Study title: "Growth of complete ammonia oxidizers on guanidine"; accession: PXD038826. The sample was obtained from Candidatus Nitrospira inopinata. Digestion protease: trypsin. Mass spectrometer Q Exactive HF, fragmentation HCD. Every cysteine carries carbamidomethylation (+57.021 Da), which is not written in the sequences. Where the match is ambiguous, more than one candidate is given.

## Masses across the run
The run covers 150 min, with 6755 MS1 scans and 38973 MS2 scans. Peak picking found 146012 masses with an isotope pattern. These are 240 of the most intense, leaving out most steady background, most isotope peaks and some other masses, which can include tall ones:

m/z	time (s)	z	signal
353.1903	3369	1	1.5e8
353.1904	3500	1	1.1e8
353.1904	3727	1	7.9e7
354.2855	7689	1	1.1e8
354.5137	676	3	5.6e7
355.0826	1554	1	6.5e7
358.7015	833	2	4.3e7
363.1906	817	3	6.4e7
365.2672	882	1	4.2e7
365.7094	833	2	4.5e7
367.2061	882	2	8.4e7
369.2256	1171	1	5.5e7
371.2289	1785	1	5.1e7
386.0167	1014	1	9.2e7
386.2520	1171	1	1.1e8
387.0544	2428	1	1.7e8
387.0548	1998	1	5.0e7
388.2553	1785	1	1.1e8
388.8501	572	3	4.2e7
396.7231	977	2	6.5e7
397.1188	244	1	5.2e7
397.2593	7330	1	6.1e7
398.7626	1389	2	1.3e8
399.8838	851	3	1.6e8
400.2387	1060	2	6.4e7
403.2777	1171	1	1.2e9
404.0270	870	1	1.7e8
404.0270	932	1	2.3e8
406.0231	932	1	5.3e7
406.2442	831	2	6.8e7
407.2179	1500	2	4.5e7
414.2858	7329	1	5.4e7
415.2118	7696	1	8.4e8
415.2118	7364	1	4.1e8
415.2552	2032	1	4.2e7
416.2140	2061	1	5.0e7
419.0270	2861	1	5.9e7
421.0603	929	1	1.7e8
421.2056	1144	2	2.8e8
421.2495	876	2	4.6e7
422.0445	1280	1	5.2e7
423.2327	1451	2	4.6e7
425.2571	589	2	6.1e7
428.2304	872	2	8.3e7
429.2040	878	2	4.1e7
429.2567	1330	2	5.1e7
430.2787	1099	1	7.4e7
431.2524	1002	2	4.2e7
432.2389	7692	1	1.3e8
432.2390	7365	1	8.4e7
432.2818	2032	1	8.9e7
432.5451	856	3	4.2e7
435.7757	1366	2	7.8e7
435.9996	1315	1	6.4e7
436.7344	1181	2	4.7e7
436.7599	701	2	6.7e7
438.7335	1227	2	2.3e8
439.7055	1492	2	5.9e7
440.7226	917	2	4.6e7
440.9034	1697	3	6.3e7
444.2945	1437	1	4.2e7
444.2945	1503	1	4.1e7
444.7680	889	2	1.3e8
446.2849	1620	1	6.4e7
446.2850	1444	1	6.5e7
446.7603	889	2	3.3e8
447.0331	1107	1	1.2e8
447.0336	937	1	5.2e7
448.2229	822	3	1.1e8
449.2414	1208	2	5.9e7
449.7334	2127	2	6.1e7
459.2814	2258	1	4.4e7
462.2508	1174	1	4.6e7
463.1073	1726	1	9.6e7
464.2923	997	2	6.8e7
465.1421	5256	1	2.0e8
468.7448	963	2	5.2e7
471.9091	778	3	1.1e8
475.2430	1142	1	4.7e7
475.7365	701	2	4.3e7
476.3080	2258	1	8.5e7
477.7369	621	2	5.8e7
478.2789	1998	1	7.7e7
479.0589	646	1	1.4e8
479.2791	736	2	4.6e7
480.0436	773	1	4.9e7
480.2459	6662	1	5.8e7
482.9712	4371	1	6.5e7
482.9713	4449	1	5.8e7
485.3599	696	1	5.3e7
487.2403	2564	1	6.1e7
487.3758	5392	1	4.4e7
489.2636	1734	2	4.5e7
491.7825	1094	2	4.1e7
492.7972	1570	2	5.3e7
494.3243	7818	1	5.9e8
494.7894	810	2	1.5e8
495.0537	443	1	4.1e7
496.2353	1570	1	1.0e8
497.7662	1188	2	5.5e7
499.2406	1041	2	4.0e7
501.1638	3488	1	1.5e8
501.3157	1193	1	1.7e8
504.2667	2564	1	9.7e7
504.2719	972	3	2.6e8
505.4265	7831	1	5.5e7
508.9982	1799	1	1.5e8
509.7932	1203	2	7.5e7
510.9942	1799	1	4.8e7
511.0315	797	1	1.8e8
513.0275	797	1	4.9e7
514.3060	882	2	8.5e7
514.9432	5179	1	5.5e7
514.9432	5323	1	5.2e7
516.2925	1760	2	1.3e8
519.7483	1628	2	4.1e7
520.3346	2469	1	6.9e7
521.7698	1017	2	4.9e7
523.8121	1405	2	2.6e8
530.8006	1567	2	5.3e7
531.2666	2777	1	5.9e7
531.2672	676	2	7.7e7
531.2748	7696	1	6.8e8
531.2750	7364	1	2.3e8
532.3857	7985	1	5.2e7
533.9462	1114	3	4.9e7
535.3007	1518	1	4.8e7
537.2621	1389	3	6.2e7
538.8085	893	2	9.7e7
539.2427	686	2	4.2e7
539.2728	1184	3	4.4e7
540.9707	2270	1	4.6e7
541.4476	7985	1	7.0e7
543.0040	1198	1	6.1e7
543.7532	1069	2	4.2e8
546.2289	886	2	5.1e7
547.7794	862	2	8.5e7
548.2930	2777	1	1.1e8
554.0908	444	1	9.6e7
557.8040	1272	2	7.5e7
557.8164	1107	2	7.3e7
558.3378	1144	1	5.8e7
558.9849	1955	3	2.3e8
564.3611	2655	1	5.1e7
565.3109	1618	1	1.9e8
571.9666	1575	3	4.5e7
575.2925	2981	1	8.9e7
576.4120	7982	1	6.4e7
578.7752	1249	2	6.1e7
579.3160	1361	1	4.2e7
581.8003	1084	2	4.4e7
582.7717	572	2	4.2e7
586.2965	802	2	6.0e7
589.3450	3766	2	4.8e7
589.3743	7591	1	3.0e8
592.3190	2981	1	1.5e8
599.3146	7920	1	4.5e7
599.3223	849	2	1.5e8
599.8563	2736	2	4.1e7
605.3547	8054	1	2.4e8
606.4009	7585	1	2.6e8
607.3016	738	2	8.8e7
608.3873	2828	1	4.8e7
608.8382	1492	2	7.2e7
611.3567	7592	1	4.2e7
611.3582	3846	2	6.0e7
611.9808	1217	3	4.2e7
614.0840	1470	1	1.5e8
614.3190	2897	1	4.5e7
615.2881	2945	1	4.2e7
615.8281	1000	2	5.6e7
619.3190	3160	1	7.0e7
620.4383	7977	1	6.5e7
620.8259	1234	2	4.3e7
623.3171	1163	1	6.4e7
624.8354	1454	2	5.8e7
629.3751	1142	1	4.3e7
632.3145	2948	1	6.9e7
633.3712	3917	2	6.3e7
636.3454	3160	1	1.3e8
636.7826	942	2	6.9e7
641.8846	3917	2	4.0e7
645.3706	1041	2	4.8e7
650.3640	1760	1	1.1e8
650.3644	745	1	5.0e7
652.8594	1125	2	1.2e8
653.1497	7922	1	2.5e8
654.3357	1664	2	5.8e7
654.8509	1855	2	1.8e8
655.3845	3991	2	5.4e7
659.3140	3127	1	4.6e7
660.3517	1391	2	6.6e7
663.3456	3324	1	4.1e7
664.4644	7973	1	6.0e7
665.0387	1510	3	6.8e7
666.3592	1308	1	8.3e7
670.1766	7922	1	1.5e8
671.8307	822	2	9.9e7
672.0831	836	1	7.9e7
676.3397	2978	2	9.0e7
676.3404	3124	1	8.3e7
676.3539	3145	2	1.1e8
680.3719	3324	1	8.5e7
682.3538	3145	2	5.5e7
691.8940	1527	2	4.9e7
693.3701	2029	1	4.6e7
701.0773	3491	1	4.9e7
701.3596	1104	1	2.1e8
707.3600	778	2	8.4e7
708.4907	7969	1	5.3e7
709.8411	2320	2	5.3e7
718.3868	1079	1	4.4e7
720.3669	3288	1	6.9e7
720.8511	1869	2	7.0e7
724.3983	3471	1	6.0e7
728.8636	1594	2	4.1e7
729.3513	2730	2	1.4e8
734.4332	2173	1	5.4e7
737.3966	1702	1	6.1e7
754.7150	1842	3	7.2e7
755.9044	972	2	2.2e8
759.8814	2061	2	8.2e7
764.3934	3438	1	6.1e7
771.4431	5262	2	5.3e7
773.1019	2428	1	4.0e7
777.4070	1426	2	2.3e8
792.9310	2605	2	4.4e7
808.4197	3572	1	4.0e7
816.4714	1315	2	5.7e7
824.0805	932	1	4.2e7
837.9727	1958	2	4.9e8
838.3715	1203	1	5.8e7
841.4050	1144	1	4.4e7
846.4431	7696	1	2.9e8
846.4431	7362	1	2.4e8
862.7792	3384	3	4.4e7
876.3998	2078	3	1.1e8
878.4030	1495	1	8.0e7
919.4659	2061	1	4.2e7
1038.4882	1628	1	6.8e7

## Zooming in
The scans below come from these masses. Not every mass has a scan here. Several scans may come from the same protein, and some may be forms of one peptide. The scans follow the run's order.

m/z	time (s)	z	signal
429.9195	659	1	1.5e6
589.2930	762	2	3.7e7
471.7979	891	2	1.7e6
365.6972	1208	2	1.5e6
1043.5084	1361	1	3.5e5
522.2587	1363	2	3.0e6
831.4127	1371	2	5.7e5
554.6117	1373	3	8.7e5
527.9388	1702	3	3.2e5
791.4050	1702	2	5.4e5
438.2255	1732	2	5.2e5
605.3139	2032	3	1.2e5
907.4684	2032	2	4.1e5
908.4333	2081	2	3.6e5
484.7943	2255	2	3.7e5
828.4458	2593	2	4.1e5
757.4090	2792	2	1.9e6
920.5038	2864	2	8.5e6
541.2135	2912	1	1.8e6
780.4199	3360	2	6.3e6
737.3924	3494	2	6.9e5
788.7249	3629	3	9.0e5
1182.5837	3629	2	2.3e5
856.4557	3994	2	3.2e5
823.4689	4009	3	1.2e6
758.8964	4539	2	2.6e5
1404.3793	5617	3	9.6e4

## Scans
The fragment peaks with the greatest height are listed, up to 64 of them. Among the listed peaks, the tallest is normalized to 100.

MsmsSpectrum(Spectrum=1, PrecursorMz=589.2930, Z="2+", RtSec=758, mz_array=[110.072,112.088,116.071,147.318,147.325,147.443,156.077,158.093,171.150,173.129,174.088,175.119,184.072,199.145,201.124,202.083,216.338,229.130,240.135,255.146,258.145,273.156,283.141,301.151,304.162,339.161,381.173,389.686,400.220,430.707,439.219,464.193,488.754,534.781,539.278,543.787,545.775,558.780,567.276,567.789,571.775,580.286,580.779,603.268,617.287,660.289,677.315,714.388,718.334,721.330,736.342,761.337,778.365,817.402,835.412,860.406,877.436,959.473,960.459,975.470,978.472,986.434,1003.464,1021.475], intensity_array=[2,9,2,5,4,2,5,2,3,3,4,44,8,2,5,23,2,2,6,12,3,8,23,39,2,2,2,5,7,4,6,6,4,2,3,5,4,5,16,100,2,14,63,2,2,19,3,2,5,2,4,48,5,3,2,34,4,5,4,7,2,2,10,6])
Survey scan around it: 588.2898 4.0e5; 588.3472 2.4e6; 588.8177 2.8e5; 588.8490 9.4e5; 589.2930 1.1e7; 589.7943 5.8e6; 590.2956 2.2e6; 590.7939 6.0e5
Peptide call: [Carbamyl]-GTVVTGRCER (fairly confident)
Protein: Elongation factor Tu (tufB, A0A0S4KU72, Candidatus Nitrospira)
Ions assigned: {"y1 +R": 175.12, "y2 +E": 304.16, "y3 +C": 464.19, "y5 +GR": 677.32, "y5++": 339.16, "y6 +T": 778.37, "y6++": 389.69, "y7 +V": 877.44, "y7++": 439.22, "y8++ +V": 488.75, "y9++ +T": 539.28, "b2 +[Carbamyl]-GT": 202.08, "b3 +V": 301.15, "b4 +V": 400.22, "b7 +TGR": 714.39, "b9 +CE": 1003.46, "y1-NH3": 158.09, "y4-NH3": 603.27, "y5-NH3": 660.29, "y6-NH3": 761.34, "y6-NH3++": 381.17, "y7-NH3": 860.41, "y7-NH3++": 430.71, "y8-NH3": 959.47, "b2-H2O": 184.07, "b3-H2O": 283.14, "b9-NH3": 986.43, "a2": 174.09, "a3": 273.16, "a9": 975.47, "precursor-H2O++": 580.29, "precursor-NH3++": 580.78, "internal VV-CO": 171.15, "internal TV-CO": 173.13, "internal VV": 199.15, "internal TV": 201.12, "internal VTG-H2O": 240.14, "internal VTG": 258.15, "immonium R-NH3": 112.09}

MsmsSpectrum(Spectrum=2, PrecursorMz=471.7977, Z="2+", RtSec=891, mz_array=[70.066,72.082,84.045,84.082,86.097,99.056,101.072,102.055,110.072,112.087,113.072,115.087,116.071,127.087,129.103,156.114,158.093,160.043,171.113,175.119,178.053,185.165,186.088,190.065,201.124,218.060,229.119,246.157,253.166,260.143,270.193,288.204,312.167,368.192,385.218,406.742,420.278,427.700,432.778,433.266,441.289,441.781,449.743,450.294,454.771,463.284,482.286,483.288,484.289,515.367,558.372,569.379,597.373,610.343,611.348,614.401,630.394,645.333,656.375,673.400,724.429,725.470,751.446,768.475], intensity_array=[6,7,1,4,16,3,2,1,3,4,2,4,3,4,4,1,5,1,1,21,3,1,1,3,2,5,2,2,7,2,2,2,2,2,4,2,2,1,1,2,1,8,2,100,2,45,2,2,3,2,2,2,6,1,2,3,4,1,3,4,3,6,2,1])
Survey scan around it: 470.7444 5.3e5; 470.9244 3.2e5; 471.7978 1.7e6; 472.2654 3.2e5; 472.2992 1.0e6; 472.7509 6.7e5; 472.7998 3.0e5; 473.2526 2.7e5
Peptide call: LRDVLK[Carbamyl]R (fairly confident)
Protein: ATP synthase subunit delta (atpH, A0A0S4KS56, Candidatus Nitrospira)
Ions assigned: {"y1 +R": 175.12, "y4 +VLK[Carbamyl]": 558.37, "y5 +D": 673.40, "b2 +LR": 270.19, "b3 +D": 385.22, "b4 +V": 484.29, "b5 +L": 597.37, "b6 +K[Carbamyl]": 768.48, "y1-NH3": 158.09, "y5-NH3": 656.38, "y6-NH3++": 406.74, "b2-NH3": 253.17, "b3-NH3": 368.19, "b6-NH3": 751.45, "a5": 569.38, "precursor-NH3++": 463.28, "immonium V": 72.08, "immonium L/I": 86.10, "immonium R-NH3": 112.09}

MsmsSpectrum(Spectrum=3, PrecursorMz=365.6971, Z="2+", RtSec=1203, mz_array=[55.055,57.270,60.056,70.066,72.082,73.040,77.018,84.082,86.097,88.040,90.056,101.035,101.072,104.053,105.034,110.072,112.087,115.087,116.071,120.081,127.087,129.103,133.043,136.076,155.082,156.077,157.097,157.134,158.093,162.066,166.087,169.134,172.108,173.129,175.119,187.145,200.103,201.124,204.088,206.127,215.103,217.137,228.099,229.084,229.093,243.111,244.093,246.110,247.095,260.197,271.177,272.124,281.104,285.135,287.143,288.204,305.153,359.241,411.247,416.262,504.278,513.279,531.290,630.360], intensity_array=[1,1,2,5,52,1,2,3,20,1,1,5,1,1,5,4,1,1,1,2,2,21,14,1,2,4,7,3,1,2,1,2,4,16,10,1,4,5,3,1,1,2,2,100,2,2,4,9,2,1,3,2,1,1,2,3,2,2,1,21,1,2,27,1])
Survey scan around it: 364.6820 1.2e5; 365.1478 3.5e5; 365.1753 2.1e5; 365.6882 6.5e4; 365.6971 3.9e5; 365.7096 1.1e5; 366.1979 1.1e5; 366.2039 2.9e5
Peptide call: no reliable match

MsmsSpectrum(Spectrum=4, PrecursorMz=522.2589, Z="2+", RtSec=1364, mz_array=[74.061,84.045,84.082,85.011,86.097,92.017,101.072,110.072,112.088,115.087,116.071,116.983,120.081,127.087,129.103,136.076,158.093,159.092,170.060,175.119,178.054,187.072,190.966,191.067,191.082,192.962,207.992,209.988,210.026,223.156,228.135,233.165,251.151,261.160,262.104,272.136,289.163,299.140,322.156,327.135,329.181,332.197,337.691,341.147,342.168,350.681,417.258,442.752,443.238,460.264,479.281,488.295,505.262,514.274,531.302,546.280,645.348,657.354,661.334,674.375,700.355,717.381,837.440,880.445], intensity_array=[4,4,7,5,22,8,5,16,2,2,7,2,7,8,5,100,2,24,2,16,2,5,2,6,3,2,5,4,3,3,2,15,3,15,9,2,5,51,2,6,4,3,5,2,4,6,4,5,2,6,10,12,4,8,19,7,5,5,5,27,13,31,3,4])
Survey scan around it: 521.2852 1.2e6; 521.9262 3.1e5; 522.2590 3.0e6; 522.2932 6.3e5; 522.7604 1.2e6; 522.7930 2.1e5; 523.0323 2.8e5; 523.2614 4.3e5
Peptide call: YYWAK[Carbamyl]NR (fairly confident)
Protein: Patatin (NITINOP_1521, A0A0S4KT79, Candidatus Nitrospira)
Ions assigned: {"y1 +R": 175.12, "y2 +N": 289.16, "y3 +K[Carbamyl]": 460.26, "y4 +A": 531.30, "y5 +W": 717.38, "y6 +Y": 880.45, "b2 +YY": 327.14, "y1-NH3": 158.09, "y2-NH3": 272.14, "y3-NH3": 443.24, "y4-NH3": 514.27, "y5-NH3": 700.36, "y5-NH3++": 350.68, "a2": 299.14, "immonium R-NH3": 112.09, "immonium Y": 136.08, "immonium W": 159.09}

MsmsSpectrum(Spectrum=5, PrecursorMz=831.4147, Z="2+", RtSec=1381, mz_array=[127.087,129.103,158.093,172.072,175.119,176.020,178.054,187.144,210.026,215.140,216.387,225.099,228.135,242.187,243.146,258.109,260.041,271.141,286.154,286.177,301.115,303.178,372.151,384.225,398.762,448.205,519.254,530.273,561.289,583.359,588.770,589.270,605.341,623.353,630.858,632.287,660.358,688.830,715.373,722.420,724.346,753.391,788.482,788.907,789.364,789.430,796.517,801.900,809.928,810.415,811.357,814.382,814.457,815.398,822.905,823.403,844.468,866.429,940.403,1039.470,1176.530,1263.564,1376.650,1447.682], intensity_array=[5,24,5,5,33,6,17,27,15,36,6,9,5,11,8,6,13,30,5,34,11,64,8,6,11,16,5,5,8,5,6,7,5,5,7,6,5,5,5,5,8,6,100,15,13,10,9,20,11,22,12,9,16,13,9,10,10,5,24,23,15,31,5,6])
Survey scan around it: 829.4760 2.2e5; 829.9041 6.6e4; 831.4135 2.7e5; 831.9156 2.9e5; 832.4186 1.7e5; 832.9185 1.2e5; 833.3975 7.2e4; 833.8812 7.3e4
Peptide call: TIAISHVEYETDQR (confident)
Protein: Elongation factor Tu (tufB, A0A0S4KU72, Candidatus Nitrospira)
Ions assigned: {"y1 +R": 175.12, "y2 +Q": 303.18, "y4 +TD": 519.25, "y6 +YE": 811.36, "y7 +E": 940.40, "y8 +V": 1039.47, "y9 +H": 1176.53, "y9++": 588.77, "y10 +S": 1263.56, "y10++": 632.29, "y11 +I": 1376.65, "y11++": 688.83, "y12 +A": 1447.68, "y12++": 724.35, "b2 +TI": 215.14, "b3 +A": 286.18, "b6 +ISH": 623.35, "b7 +V": 722.42, "y1-NH3": 158.09, "y2-NH3": 286.15, "b6-H2O": 605.34, "a2": 187.14, "precursor-NH3++": 822.91, "internal SH": 225.10, "y9++ 13C": 589.27, "precursor-NH3++ 13C": 823.40}

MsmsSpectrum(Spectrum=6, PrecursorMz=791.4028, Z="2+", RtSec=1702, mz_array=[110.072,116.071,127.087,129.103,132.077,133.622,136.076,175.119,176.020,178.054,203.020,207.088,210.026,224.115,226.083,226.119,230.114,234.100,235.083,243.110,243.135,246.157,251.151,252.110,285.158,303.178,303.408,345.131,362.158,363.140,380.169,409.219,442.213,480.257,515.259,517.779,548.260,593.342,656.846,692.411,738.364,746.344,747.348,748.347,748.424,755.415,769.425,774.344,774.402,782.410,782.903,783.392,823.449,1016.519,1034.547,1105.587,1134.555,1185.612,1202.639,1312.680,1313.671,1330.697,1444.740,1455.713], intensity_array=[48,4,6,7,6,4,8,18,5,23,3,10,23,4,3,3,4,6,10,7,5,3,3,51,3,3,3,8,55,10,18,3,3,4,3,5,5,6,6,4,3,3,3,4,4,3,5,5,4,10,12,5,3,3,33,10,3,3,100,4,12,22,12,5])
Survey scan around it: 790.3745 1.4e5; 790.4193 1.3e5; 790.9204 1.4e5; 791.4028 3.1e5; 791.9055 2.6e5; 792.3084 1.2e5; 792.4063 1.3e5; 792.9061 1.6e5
Peptide call: HNQPAPNMVLAYAR (confident)
Protein: Porin (NITINOP_1508, A0A0S4KPX3, Candidatus Nitrospira)
Ions assigned: {"y1 +R": 175.12, "y2 +A": 246.16, "y3 +Y": 409.22, "y4 +A": 480.26, "y5 +L": 593.34, "y6 +V": 692.41, "y7 +M": 823.45, "y9 +PN": 1034.55, "y9++": 517.78, "y10 +A": 1105.59, "y11 +P": 1202.64, "y12 +Q": 1330.70, "y13 +N": 1444.74, "b2 +HN": 252.11, "b3 +Q": 380.17, "b5 +PA": 548.26, "y11-NH3": 1185.61, "y12-NH3": 1313.67, "b2-H2O": 234.10, "b2-NH3": 235.08, "b3-H2O": 362.16, "b3-NH3": 363.14, "a2": 224.12, "internal QP": 226.12, "internal NQ": 243.11, "internal PNMV": 442.21, "immonium H": 110.07, "immonium Y": 136.08}

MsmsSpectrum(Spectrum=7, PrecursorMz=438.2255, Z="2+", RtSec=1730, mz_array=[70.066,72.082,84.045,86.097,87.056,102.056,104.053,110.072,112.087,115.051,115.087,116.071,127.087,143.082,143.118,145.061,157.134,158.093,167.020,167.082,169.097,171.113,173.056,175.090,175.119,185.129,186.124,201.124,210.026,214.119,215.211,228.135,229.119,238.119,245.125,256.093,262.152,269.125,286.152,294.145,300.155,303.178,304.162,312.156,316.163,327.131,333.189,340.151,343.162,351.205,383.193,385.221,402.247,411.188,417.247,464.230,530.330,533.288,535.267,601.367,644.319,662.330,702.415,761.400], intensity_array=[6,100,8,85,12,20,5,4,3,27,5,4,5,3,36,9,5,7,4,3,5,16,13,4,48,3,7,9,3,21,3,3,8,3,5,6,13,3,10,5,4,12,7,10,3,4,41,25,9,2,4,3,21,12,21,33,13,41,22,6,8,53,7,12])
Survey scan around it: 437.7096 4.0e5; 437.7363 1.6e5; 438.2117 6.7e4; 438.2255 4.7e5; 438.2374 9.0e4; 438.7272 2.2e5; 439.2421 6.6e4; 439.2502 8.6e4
Peptide call: [Carbamyl]-AVEMVQR (fairly confident)
Protein: 2-isopropylmalate synthase (leuA, A0A0S4KRW5, Candidatus Nitrospira)
Ions assigned: {"y1 +R": 175.12, "y2 +Q": 303.18, "y3 +V": 402.25, "y4 +M": 533.29, "y5 +E": 662.33, "y6 +V": 761.40, "b1 +[Carbamyl]-A": 115.05, "b2 +V": 214.12, "b3 +E": 343.16, "y1-NH3": 158.09, "y2-NH3": 286.15, "y3-NH3": 385.22, "y5-H2O": 644.32, "a1": 87.06, "a2": 186.12, "internal VE-CO": 201.12, "internal VQ": 228.14, "internal VE": 229.12, "immonium V": 72.08, "immonium E-H2O": 84.05, "immonium E": 102.06, "immonium M": 104.05, "immonium R-NH3": 112.09}

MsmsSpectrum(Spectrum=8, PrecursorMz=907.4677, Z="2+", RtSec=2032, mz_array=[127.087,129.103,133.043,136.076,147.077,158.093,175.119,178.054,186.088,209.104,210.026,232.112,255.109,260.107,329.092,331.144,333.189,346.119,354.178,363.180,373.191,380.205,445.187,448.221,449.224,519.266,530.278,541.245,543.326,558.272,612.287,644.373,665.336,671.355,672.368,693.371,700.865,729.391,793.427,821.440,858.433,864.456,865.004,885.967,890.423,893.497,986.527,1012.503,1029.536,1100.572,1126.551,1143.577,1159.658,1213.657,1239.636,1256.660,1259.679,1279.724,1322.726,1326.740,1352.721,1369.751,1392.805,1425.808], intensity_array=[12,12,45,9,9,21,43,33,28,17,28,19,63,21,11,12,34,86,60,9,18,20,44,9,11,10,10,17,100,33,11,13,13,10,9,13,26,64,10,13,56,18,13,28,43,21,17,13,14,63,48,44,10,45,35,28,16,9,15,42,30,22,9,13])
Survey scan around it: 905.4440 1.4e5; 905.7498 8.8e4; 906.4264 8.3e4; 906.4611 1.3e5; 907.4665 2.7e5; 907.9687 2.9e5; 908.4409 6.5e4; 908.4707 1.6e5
Peptide call: NACVLINK[Carbamyl]EGEPIGTR (fairly confident)
Protein: Large ribosomal subunit protein uL14 (rplN, A0A0S4KWB5, Candidatus Nitrospira)
Ions assigned: {"y1 +R": 175.12, "y3 +GT": 333.19, "y5 +PI": 543.33, "y6 +E": 672.37, "y7 +G": 729.39, "y8 +E": 858.43, "y9 +K[Carbamyl]": 1029.54, "y10 +N": 1143.58, "y11 +I": 1256.66, "y12 +L": 1369.75, "b2 +NA": 186.09, "b3 +C": 346.12, "b4 +V": 445.19, "b5 +L": 558.27, "b6 +I": 671.36, "y9-NH3": 1012.50, "y10-NH3": 1126.55, "y11-NH3": 1239.64, "y12-NH3": 1352.72, "b3-NH3": 329.09, "b5-NH3": 541.25, "a2": 158.09, "a5": 530.28, "internal CV-CO": 232.11, "internal CV": 260.11, "internal ACV": 331.14, "internal CVL": 373.19, "immonium C(cam)": 133.04}

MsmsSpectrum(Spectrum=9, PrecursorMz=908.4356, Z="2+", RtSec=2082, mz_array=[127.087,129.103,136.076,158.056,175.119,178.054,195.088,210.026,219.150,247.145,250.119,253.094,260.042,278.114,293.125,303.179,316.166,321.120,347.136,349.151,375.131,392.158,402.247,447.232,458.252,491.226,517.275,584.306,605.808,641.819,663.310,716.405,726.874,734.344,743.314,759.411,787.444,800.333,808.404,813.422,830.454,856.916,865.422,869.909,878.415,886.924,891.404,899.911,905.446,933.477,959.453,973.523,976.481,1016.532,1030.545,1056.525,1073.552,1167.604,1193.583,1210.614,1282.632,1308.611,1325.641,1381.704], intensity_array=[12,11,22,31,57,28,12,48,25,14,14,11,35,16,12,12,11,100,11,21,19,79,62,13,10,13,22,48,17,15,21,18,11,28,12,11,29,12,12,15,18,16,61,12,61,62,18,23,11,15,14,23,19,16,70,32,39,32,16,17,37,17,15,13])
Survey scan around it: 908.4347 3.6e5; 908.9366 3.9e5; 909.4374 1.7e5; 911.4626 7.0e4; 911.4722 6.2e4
Peptide call: FVSYDEVAK[Carbamyl]ASESQGR (tentative)
Protein: Elongation factor Tu (tufB, A0A0S4KU72, Candidatus Nitrospira), if the peptide is right
Ions assigned: {"y1 +R": 175.12, "y4 +SQG": 447.23, "y6 +SE": 663.31, "y7 +A": 734.34, "y8 +K[Carbamyl]": 905.45, "y9 +A": 976.48, "b2 +FV": 247.15, "y9-NH3": 959.45, "b3-H2O": 316.17, "a2": 219.15, "precursor-NH3++": 899.91, "immonium Y": 136.08}

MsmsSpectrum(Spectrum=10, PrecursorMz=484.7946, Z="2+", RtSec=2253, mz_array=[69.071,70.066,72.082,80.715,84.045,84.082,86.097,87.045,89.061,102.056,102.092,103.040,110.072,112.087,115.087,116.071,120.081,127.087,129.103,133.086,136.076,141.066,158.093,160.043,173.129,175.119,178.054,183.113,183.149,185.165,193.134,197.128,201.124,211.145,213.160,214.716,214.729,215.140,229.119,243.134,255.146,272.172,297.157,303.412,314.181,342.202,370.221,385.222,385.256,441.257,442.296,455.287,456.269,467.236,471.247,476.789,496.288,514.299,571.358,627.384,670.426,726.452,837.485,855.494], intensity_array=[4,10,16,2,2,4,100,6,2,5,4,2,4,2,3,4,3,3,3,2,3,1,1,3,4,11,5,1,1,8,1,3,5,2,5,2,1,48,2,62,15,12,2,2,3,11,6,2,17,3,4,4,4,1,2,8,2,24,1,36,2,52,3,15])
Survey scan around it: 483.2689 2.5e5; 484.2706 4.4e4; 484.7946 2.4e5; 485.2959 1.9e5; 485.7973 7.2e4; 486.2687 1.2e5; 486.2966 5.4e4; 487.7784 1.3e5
Peptide call: IEVLEIPR (confident)
Protein: pre-crRNA processing endonuclease (NITINOP_2579, A0A0S4KUS9, Candidatus Nitrospira)
Ions assigned: {"y1 +R": 175.12, "y2 +P": 272.17, "y3 +I": 385.26, "y4 +E": 514.30, "y5 +L": 627.38, "y6 +V": 726.45, "y7 +E": 855.49, "b2 +IE": 243.13, "b3 +V": 342.20, "b4 +L": 455.29, "y1-NH3": 158.09, "y2-NH3": 255.15, "y4-H2O": 496.29, "y7-H2O": 837.49, "a2": 215.14, "internal IP-CO": 183.15, "internal VL-CO": 185.17, "internal EV-CO": 201.12, "internal IP": 211.15, "internal VL": 213.16, "internal EV": 229.12, "internal EVLE": 471.25, "immonium P": 70.07, "immonium V": 72.08, "immonium E-H2O": 84.05, "immonium L/I": 86.10, "immonium E": 102.06, "immonium R-NH3": 112.09}

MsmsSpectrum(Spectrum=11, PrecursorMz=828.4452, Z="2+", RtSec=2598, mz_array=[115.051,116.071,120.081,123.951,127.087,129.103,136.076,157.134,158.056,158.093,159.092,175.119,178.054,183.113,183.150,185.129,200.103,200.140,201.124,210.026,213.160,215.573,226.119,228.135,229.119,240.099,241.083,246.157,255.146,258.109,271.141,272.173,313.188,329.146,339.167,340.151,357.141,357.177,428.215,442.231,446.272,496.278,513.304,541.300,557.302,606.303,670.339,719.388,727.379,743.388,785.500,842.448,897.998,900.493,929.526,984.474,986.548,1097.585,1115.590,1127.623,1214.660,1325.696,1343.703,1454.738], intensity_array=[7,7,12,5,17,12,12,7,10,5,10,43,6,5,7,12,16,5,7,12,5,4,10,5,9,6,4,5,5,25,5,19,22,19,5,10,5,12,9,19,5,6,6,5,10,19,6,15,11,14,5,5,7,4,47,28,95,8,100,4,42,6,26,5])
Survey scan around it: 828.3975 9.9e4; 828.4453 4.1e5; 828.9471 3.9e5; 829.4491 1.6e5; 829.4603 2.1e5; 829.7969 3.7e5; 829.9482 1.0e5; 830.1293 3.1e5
Peptide call: IAQEVEGPIICSLAR (confident)
Protein: 2-isopropylmalate synthase (leuA, A0A0S4KRW5, Candidatus Nitrospira)
Ions assigned: {"y1 +R": 175.12, "y2 +A": 246.16, "y4 +SL": 446.27, "y5 +C": 606.30, "y6 +I": 719.39, "y8 +PI": 929.53, "y9 +G": 986.55, "y10 +E": 1115.59, "y11 +V": 1214.66, "y12 +E": 1343.70, "b2 +IA": 185.13, "b3 +Q": 313.19, "b4 +E": 442.23, "b5 +V": 541.30, "b6 +E": 670.34, "y1-NH3": 158.09, "y10-H2O": 1097.59, "y12-H2O": 1325.70, "y13-NH3": 1454.74, "y13-H2O++": 727.38, "a2": 157.13, "a5": 513.30, "internal SL-H2O": 183.11, "internal AQ": 200.10, "internal SL": 201.12, "internal EV": 229.12, "internal QE-H2O": 240.10, "internal QE": 258.11, "internal AQE": 329.15, "internal QEV-H2O": 339.17, "internal QEV": 357.18, "internal AQEV": 428.22}

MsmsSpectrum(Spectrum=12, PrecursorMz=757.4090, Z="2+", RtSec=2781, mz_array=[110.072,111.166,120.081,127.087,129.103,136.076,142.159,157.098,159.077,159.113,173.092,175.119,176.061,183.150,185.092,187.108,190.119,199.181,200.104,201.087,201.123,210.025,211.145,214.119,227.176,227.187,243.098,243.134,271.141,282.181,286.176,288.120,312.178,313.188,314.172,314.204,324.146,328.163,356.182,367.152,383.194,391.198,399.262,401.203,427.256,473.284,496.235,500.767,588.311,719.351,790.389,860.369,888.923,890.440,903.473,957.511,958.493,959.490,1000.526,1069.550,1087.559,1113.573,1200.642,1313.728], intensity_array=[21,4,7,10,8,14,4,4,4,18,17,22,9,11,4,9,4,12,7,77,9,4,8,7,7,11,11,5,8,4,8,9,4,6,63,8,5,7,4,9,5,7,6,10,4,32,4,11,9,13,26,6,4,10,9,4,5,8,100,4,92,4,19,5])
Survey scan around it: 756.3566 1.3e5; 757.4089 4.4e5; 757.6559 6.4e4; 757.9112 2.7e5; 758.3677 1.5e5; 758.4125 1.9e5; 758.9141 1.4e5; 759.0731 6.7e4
Peptide call: AELISPIAMDQGLR (confident)
Protein: Elongation factor Tu (tufB, A0A0S4KU72, Candidatus Nitrospira)
Ions assigned: {"y1 +R": 175.12, "y4 +QGL": 473.28, "y5 +D": 588.31, "y6 +M": 719.35, "y7 +A": 790.39, "y8 +I": 903.47, "y9 +P": 1000.53, "y9++": 500.77, "y10 +S": 1087.56, "y11 +I": 1200.64, "y12 +L": 1313.73, "b2 +AE": 201.09, "b3 +L": 314.17, "b4 +I": 427.26, "y10-H2O": 1069.55, "a2": 173.09, "a3": 286.18, "a4": 399.26, "internal SP-CO": 157.10, "internal PI-CO": 183.15, "internal SP": 185.09, "internal LI-CO": 199.18, "internal IS": 201.12, "internal PI": 211.15, "internal LI": 227.18, "internal EL": 243.13, "internal PIA": 282.18}

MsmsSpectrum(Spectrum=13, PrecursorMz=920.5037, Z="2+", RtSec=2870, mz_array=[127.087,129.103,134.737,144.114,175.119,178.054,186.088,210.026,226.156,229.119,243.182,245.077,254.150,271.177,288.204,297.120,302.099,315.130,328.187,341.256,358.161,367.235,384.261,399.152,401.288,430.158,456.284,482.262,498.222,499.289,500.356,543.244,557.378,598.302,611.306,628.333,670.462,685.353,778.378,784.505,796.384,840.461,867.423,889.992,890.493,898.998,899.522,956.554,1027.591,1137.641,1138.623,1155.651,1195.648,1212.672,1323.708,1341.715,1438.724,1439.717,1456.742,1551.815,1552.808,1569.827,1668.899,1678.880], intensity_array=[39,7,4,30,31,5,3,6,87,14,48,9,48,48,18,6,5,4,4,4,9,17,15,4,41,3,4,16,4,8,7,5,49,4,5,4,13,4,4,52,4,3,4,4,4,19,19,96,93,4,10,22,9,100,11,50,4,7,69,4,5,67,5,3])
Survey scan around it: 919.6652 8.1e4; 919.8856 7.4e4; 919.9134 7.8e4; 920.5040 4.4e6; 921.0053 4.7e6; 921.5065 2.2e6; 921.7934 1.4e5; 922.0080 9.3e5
Peptide call: [Carbamyl]-KVLDEGQAGDNIGVLLR (tentative); else K[Carbamyl]VLDEGQAGDNIGVLLR (tentative)
The peaks do not settle the modification site.
Protein: Elongation factor Tu (tufB, A0A0S4KU72, Candidatus Nitrospira)
Ions assigned (best match): {"y1 +R": 175.12, "y2 +L": 288.20, "y3 +L": 401.29, "y4 +V": 500.36, "y5 +G": 557.38, "y6 +I": 670.46, "y7 +N": 784.51, "y9 +GD": 956.55, "y10 +A": 1027.59, "y11 +Q": 1155.65, "y12 +G": 1212.67, "y13 +E": 1341.72, "y14 +D": 1456.74, "y15 +L": 1569.83, "y16 +V": 1668.90, "b2 +[Carbamyl]-KV": 271.18, "b3 +L": 384.26, "b4 +D": 499.29, "b5 +E": 628.33, "b6 +G": 685.35, "b14": 1439.72, "b15 +L": 1552.81, "y11-H2O": 1137.64, "y11-NH3": 1138.62, "y12-NH3": 1195.65, "y13-H2O": 1323.71, "y14-H2O": 1438.72, "y15-H2O": 1551.82, "b2-NH3": 254.15, "b3-NH3": 367.24, "b4-NH3": 482.26, "b5-NH3": 611.31, "b7-NH3": 796.38, "b8-NH3": 867.42, "a1": 144.11, "a2": 243.18, "internal GQ": 186.09, "internal LD": 229.12, "internal DE": 245.08, "internal EGQ-H2O": 297.12, "internal DEG": 302.10, "internal EGQ": 315.13, "internal VLD": 328.19, "internal LDE": 358.16, "internal DEGQ": 430.16}

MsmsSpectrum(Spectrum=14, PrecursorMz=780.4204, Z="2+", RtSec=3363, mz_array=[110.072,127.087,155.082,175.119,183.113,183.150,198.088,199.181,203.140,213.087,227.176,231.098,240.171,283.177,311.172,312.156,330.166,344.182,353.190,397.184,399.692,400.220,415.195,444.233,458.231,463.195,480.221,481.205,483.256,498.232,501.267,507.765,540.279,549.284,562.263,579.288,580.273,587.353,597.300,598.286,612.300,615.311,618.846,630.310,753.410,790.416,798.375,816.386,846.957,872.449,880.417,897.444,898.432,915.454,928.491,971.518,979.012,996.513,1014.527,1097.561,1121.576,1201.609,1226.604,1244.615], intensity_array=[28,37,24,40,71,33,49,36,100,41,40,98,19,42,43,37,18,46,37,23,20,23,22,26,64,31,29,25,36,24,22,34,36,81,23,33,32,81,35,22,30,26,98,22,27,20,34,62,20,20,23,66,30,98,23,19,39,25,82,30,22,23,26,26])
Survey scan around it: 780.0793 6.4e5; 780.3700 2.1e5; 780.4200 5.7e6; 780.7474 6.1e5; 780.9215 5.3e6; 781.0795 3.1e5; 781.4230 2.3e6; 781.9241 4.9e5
Peptide call: EGGK[Carbamyl]TVGSGVVTEILA (doubtful)
Protein: Elongation factor Tu (tufB, A0A0S4KU72, Candidatus Nitrospira), if the peptide is right
Ions assigned: {"y2 +LA": 203.14, "b4": 415.20, "b6 +TV": 615.31, "b9 +GSG": 816.39, "b10 +V": 915.45, "b10++": 458.23, "b11 +V": 1014.53, "b11++": 507.77, "b13 +TE": 1244.62, "b4-H2O": 397.18, "b5-H2O": 498.23, "b6-H2O": 597.30, "b6-NH3": 598.29, "b9-H2O": 798.38, "b9-H2O++": 399.69, "b10-H2O": 897.44, "b10-NH3": 898.43, "b11-H2O": 996.51, "b12-H2O": 1097.56, "b12-H2O++": 549.28, "b13-H2O": 1226.60, "internal VTE-H2O": 312.16, "internal VTE": 330.17, "internal TEI": 344.18}

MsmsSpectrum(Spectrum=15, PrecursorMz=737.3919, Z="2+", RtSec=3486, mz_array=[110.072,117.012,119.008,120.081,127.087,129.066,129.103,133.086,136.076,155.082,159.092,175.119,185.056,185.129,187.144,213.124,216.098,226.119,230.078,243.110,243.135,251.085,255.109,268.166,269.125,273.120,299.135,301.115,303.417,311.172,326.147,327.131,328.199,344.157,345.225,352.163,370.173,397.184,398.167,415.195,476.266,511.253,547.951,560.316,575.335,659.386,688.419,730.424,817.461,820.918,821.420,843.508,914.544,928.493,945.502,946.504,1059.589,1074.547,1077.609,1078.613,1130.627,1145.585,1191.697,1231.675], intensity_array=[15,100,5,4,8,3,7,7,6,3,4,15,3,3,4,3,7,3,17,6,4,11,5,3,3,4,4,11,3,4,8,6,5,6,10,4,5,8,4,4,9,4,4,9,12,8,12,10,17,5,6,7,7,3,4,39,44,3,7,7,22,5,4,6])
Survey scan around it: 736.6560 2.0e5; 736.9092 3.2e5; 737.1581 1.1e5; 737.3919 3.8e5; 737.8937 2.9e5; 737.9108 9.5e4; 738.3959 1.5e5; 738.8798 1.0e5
Peptide call: AGNTALEEIVMGLR (confident)
Protein: 2-isopropylmalate synthase (leuA, A0A0S4KRW5, Candidatus Nitrospira)
Ions assigned: {"y1 +R": 175.12, "y3 +GL": 345.23, "y4 +M": 476.27, "y5 +V": 575.34, "y6 +I": 688.42, "y7 +E": 817.46, "y8 +E": 946.50, "y9 +L": 1059.59, "y10 +A": 1130.63, "y11 +T": 1231.68, "b2 +AG": 129.07, "b3 +N": 243.11, "b4 +T": 344.16, "b5 +A": 415.20, "y3-NH3": 328.20, "y8-H2O": 928.49, "b4-H2O": 326.15, "b4-NH3": 327.13, "b5-H2O": 397.18, "b5-NH3": 398.17, "b6-NH3": 511.25, "internal AL": 185.13, "internal NT": 216.10, "internal LE": 243.14, "internal GNT-H2O": 255.11, "internal GNT": 273.12}

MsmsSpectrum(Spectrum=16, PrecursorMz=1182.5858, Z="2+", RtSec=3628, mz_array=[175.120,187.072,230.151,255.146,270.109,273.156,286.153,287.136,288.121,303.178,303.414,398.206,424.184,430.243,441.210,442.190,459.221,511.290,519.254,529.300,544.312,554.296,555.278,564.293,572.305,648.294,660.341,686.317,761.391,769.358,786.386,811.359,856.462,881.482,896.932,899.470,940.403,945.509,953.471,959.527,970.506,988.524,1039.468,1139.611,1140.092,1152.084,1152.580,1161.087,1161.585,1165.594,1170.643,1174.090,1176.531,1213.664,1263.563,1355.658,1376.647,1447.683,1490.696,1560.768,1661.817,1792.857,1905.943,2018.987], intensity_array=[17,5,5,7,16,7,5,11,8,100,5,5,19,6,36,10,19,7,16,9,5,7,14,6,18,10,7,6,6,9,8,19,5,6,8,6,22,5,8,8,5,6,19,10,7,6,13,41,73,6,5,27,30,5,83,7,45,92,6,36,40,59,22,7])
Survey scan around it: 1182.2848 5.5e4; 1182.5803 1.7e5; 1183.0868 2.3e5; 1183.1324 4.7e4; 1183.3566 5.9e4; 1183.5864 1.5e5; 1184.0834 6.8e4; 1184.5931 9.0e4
Against scan 5, the neutral mass is about 702.34 Da heavier. The peaks in common include that scan's y4, y6, y7, y8, y9, y10, y11 and y12. Shifted by that mass: scan 5's b3 to 988.52 (b9 here).
Peptide call: DATK[Carbamyl]IMTIAISHVEYETDQR (fairly confident)
Protein: Elongation factor Tu (tufB, A0A0S4KU72, Candidatus Nitrospira)
Ions assigned: {"y1 +R": 175.12, "y2 +Q": 303.18, "y4 +TD": 519.25, "y5 +E": 648.29, "y6 +Y": 811.36, "y7 +E": 940.40, "y8 +V": 1039.47, "y9 +H": 1176.53, "y10 +S": 1263.56, "y11 +I": 1376.65, "y12 +A": 1447.68, "y13 +I": 1560.77, "y14 +T": 1661.82, "y15 +M": 1792.86, "y15++": 896.93, "y16 +I": 1905.94, "y16++": 953.47, "b2 +DA": 187.07, "b3 +T": 288.12, "b4 +K[Carbamyl]": 459.22, "b5 +I": 572.31, "b9": 988.52, "y2-NH3": 286.15, "b3-H2O": 270.11, "b4-H2O": 441.21, "b4-NH3": 442.19, "b5-H2O": 554.30, "b5-NH3": 555.28, "b6-NH3": 686.32, "b7-H2O": 786.39, "b8-H2O": 899.47, "b9-H2O": 970.51, "a5": 544.31, "internal TK[Carbamyl]-H2O": 255.15, "internal TK[Carbamyl]": 273.16}

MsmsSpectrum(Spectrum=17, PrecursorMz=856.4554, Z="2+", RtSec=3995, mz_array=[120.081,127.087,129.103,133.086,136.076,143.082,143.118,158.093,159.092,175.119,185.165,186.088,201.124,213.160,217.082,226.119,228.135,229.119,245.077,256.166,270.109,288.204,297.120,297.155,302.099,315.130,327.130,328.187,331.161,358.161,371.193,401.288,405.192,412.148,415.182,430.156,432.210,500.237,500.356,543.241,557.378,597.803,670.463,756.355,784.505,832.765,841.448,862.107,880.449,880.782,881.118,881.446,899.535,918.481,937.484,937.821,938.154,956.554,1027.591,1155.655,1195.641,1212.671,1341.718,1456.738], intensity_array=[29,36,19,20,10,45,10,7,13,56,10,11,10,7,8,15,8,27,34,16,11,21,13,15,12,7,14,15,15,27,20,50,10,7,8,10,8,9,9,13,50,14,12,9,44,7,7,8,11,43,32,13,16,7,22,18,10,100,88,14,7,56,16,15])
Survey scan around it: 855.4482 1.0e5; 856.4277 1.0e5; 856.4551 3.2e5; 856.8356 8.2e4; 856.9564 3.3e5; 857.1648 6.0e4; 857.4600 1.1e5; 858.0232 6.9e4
Peptide call: [Carbamyl]-VLDEGQAGDNIGVLLR (fairly confident)
Protein: Elongation factor Tu (tufB, A0A0S4KU72, Candidatus Nitrospira)
Ions assigned: {"y1 +R": 175.12, "y2 +L": 288.20, "y3 +L": 401.29, "y4 +V": 500.36, "y5 +G": 557.38, "y6 +I": 670.46, "y7 +N": 784.51, "y8 +D": 899.54, "y9 +G": 956.55, "y10 +A": 1027.59, "y11 +Q": 1155.66, "y12 +G": 1212.67, "y13 +E": 1341.72, "y14 +D": 1456.74, "b1 +[Carbamyl]-V": 143.08, "b2 +L": 256.17, "b3 +D": 371.19, "b4 +E": 500.24, "b7 +GQA": 756.36, "y1-NH3": 158.09, "y12-NH3": 1195.64, "internal VL-CO": 185.17, "internal GQ": 186.09, "internal LD-CO": 201.12, "internal VL": 213.16, "internal DE-CO": 217.08, "internal NI": 228.14, "internal LD": 229.12, "internal DE": 245.08, "internal EGQ-H2O": 297.12, "internal DEG": 302.10, "internal EGQ": 315.13, "internal LDE": 358.16, "internal LDEG": 415.18, "internal DEGQ": 430.16}

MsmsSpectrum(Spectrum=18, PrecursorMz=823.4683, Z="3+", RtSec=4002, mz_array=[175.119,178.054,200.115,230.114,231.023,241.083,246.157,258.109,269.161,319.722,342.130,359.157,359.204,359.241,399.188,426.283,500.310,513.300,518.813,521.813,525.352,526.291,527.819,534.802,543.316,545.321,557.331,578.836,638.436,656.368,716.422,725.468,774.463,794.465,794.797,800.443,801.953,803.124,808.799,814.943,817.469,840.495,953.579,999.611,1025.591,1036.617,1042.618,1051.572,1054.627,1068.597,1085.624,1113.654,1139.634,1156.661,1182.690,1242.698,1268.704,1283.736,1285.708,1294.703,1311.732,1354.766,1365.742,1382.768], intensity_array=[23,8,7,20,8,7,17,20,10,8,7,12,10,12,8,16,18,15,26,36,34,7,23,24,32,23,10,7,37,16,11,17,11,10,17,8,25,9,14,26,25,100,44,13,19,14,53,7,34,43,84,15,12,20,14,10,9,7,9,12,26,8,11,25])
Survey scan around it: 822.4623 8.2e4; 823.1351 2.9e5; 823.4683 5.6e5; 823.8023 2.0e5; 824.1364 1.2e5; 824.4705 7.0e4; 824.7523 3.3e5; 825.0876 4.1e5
Peptide call: no peptide assigned

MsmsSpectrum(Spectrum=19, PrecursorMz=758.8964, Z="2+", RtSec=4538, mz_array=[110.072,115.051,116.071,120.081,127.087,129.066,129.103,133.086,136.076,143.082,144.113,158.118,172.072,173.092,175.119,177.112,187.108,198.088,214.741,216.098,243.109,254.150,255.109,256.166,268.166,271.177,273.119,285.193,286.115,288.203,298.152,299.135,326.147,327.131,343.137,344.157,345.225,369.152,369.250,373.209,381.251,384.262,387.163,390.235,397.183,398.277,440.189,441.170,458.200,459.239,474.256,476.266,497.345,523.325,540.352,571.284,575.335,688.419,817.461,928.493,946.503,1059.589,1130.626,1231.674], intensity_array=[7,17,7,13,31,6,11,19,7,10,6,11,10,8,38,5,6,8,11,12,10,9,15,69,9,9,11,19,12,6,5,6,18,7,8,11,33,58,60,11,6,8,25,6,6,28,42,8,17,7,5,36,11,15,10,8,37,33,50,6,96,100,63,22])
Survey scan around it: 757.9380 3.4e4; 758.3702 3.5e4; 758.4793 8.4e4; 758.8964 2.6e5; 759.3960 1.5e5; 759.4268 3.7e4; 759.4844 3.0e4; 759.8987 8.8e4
Against scan 15, this peptide measures about 43.01 Da heavier. The peaks in common include that scan's y4, y5, y6, y7, y8, y9, y10 and y11. Moved by the same mass: that scan's b2 to 172.07, b3 to 286.12, b4 to 387.16, b5 to 458.20.
Peptide call: [Carbamyl]-AGNTALEEIVMGLR (fairly confident)
Protein: 2-isopropylmalate synthase (leuA, A0A0S4KRW5, Candidatus Nitrospira)
Ions assigned: {"y1 +R": 175.12, "y2 +L": 288.20, "y3 +G": 345.23, "y4 +M": 476.27, "y5 +V": 575.34, "y6 +I": 688.42, "y7 +E": 817.46, "y8 +E": 946.50, "y9 +L": 1059.59, "y10 +A": 1130.63, "y11 +T": 1231.67, "b1 +[Carbamyl]-A": 115.05, "b2 +G": 172.07, "b3 +N": 286.12, "b4 +T": 387.16, "b5 +A": 458.20, "b6 +L": 571.28, "y2-NH3": 271.18, "y4-NH3": 459.24, "y8-H2O": 928.49, "b4-H2O": 369.15, "b5-H2O": 440.19, "b5-NH3": 441.17, "internal TA": 173.09, "internal NT-H2O": 198.09, "internal NT": 216.10, "internal GNT-H2O": 255.11, "internal GNT": 273.12, "internal GNTA": 344.16}

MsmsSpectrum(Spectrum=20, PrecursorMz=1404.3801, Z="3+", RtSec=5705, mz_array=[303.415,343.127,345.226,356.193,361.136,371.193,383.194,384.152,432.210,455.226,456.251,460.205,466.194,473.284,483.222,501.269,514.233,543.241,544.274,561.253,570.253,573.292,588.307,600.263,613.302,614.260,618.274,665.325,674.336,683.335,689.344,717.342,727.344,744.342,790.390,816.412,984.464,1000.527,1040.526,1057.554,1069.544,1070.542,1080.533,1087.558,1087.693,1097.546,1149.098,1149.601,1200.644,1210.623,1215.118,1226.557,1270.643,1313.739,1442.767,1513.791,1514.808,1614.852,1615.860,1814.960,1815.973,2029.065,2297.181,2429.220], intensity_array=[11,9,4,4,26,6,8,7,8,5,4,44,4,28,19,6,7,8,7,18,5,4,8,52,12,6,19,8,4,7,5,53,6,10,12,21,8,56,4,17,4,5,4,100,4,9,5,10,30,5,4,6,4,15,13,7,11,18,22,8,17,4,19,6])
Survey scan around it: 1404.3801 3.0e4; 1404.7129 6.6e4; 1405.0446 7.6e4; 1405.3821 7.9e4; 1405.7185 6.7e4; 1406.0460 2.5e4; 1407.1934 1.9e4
Against scan 12, this peptide measures about 2697.32 Da heavier. The peaks in common include that scan's y4, y5, y7, y9, y10, y11 and y12.
Peptide call: [Carbamyl]-TTDVTGVVQLNPGVEMVMPGDNVSITAELISPIAMDQGLR (fairly confident)
Protein: Elongation factor Tu (tufB, A0A0S4KU72, Candidatus Nitrospira)
Ions assigned: {"y3 +GLR": 345.23, "y4 +Q": 473.28, "y5 +D": 588.31, "y7 +AM": 790.39, "y9 +PI": 1000.53, "y10 +S": 1087.56, "y11 +I": 1200.64, "y12 +L": 1313.74, "y13 +E": 1442.77, "y15 +TA": 1614.85, "y17 +SI": 1814.96, "y22": 2297.18, "y22++": 1149.10, "b3 +[Carbamyl]-TTD": 361.14, "b4 +V": 460.21, "b5 +T": 561.25, "b6 +G": 618.27, "b7 +V": 717.34, "b8 +V": 816.41, "b10 +QL": 1057.55, "y10-H2O": 1069.54, "b3-H2O": 343.13, "b5-H2O": 543.24, "b6-H2O": 600.26, "b10-NH3": 1040.53, "a4": 432.21, "a7": 689.34, "internal QLN": 356.19, "internal PGVE": 383.19, "internal PGDN": 384.15, "internal PGDNV": 483.22, "internal PGVEM": 514.23, "internal PGDNVS": 570.25, "internal PGVEMV": 613.30, "y22++ 13C": 1149.60, "y15 13C": 1615.86, "y17 13C": 1815.97}

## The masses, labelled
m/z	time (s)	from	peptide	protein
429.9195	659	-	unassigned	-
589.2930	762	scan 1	[Carbamyl]-GTVVTGRCER	tufB
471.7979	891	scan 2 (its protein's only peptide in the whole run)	LRDVLK[Carbamyl]R	atpH (rests on one peptide)
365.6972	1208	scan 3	unassigned	-
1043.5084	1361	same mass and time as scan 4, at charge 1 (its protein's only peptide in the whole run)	YYWAK[Carbamyl]NR	Patatin (A0A0S4KT79) (rests on one peptide)
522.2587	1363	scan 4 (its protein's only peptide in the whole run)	YYWAK[Carbamyl]NR	Patatin (A0A0S4KT79) (rests on one peptide)
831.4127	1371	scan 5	TIAISHVEYETDQR	tufB
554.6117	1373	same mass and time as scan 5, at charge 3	TIAISHVEYETDQR	tufB
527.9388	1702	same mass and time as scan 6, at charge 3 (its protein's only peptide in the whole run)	HNQPAPNMVLAYAR	Porin (A0A0S4KPX3) (rests on one peptide)
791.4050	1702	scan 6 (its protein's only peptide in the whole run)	HNQPAPNMVLAYAR	Porin (A0A0S4KPX3) (rests on one peptide)
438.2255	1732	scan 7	[Carbamyl]-AVEMVQR	leuA
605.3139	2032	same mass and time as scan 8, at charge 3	NACVLINK[Carbamyl]EGEPIGTR	rplN
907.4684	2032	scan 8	NACVLINK[Carbamyl]EGEPIGTR	rplN
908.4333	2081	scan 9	FVSYDEVAK[Carbamyl]ASESQGR (only a guess)	tufB, if the peptide is right
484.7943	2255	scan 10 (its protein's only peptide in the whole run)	IEVLEIPR	pre-crRNA processing endonuclease (A0A0S4KUS9) (rests on one peptide)
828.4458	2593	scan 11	IAQEVEGPIICSLAR	leuA
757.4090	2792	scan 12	AELISPIAMDQGLR	tufB
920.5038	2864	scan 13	[Carbamyl]-KVLDEGQAGDNIGVLLR (site uncertain)	tufB
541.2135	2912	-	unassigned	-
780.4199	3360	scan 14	EGGK[Carbamyl]TVGSGVVTEILA (only a guess)	tufB, if the peptide is right
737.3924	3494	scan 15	AGNTALEEIVMGLR	leuA
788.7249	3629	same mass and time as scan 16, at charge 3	DATK[Carbamyl]IMTIAISHVEYETDQR	tufB
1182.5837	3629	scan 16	DATK[Carbamyl]IMTIAISHVEYETDQR	tufB
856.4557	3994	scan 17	[Carbamyl]-VLDEGQAGDNIGVLLR	tufB
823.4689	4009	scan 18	unassigned	-
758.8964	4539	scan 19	[Carbamyl]-AGNTALEEIVMGLR	leuA
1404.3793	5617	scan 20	[Carbamyl]-TTDVTGVVQLNPGVEMVMPGDNVSITAELISPIAMDQGLR	tufB

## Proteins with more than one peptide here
- Scans 1, 5, 12, 13, 16, 17 and 20: 7 peptides of Elongation factor Tu (tufB, A0A0S4KU72, Candidatus Nitrospira). These scans cover residues 61-80, 232-241, 271-287 and 342-381 of its 401 residues. Scans 9 and 14 may belong here too.
- Scans 7, 11, 15 and 19: 3 peptides of 2-isopropylmalate synthase (leuA, A0A0S4KRW5, Candidatus Nitrospira). These scans cover residues 61-75, 122-128 and 236-249 of its 515 residues.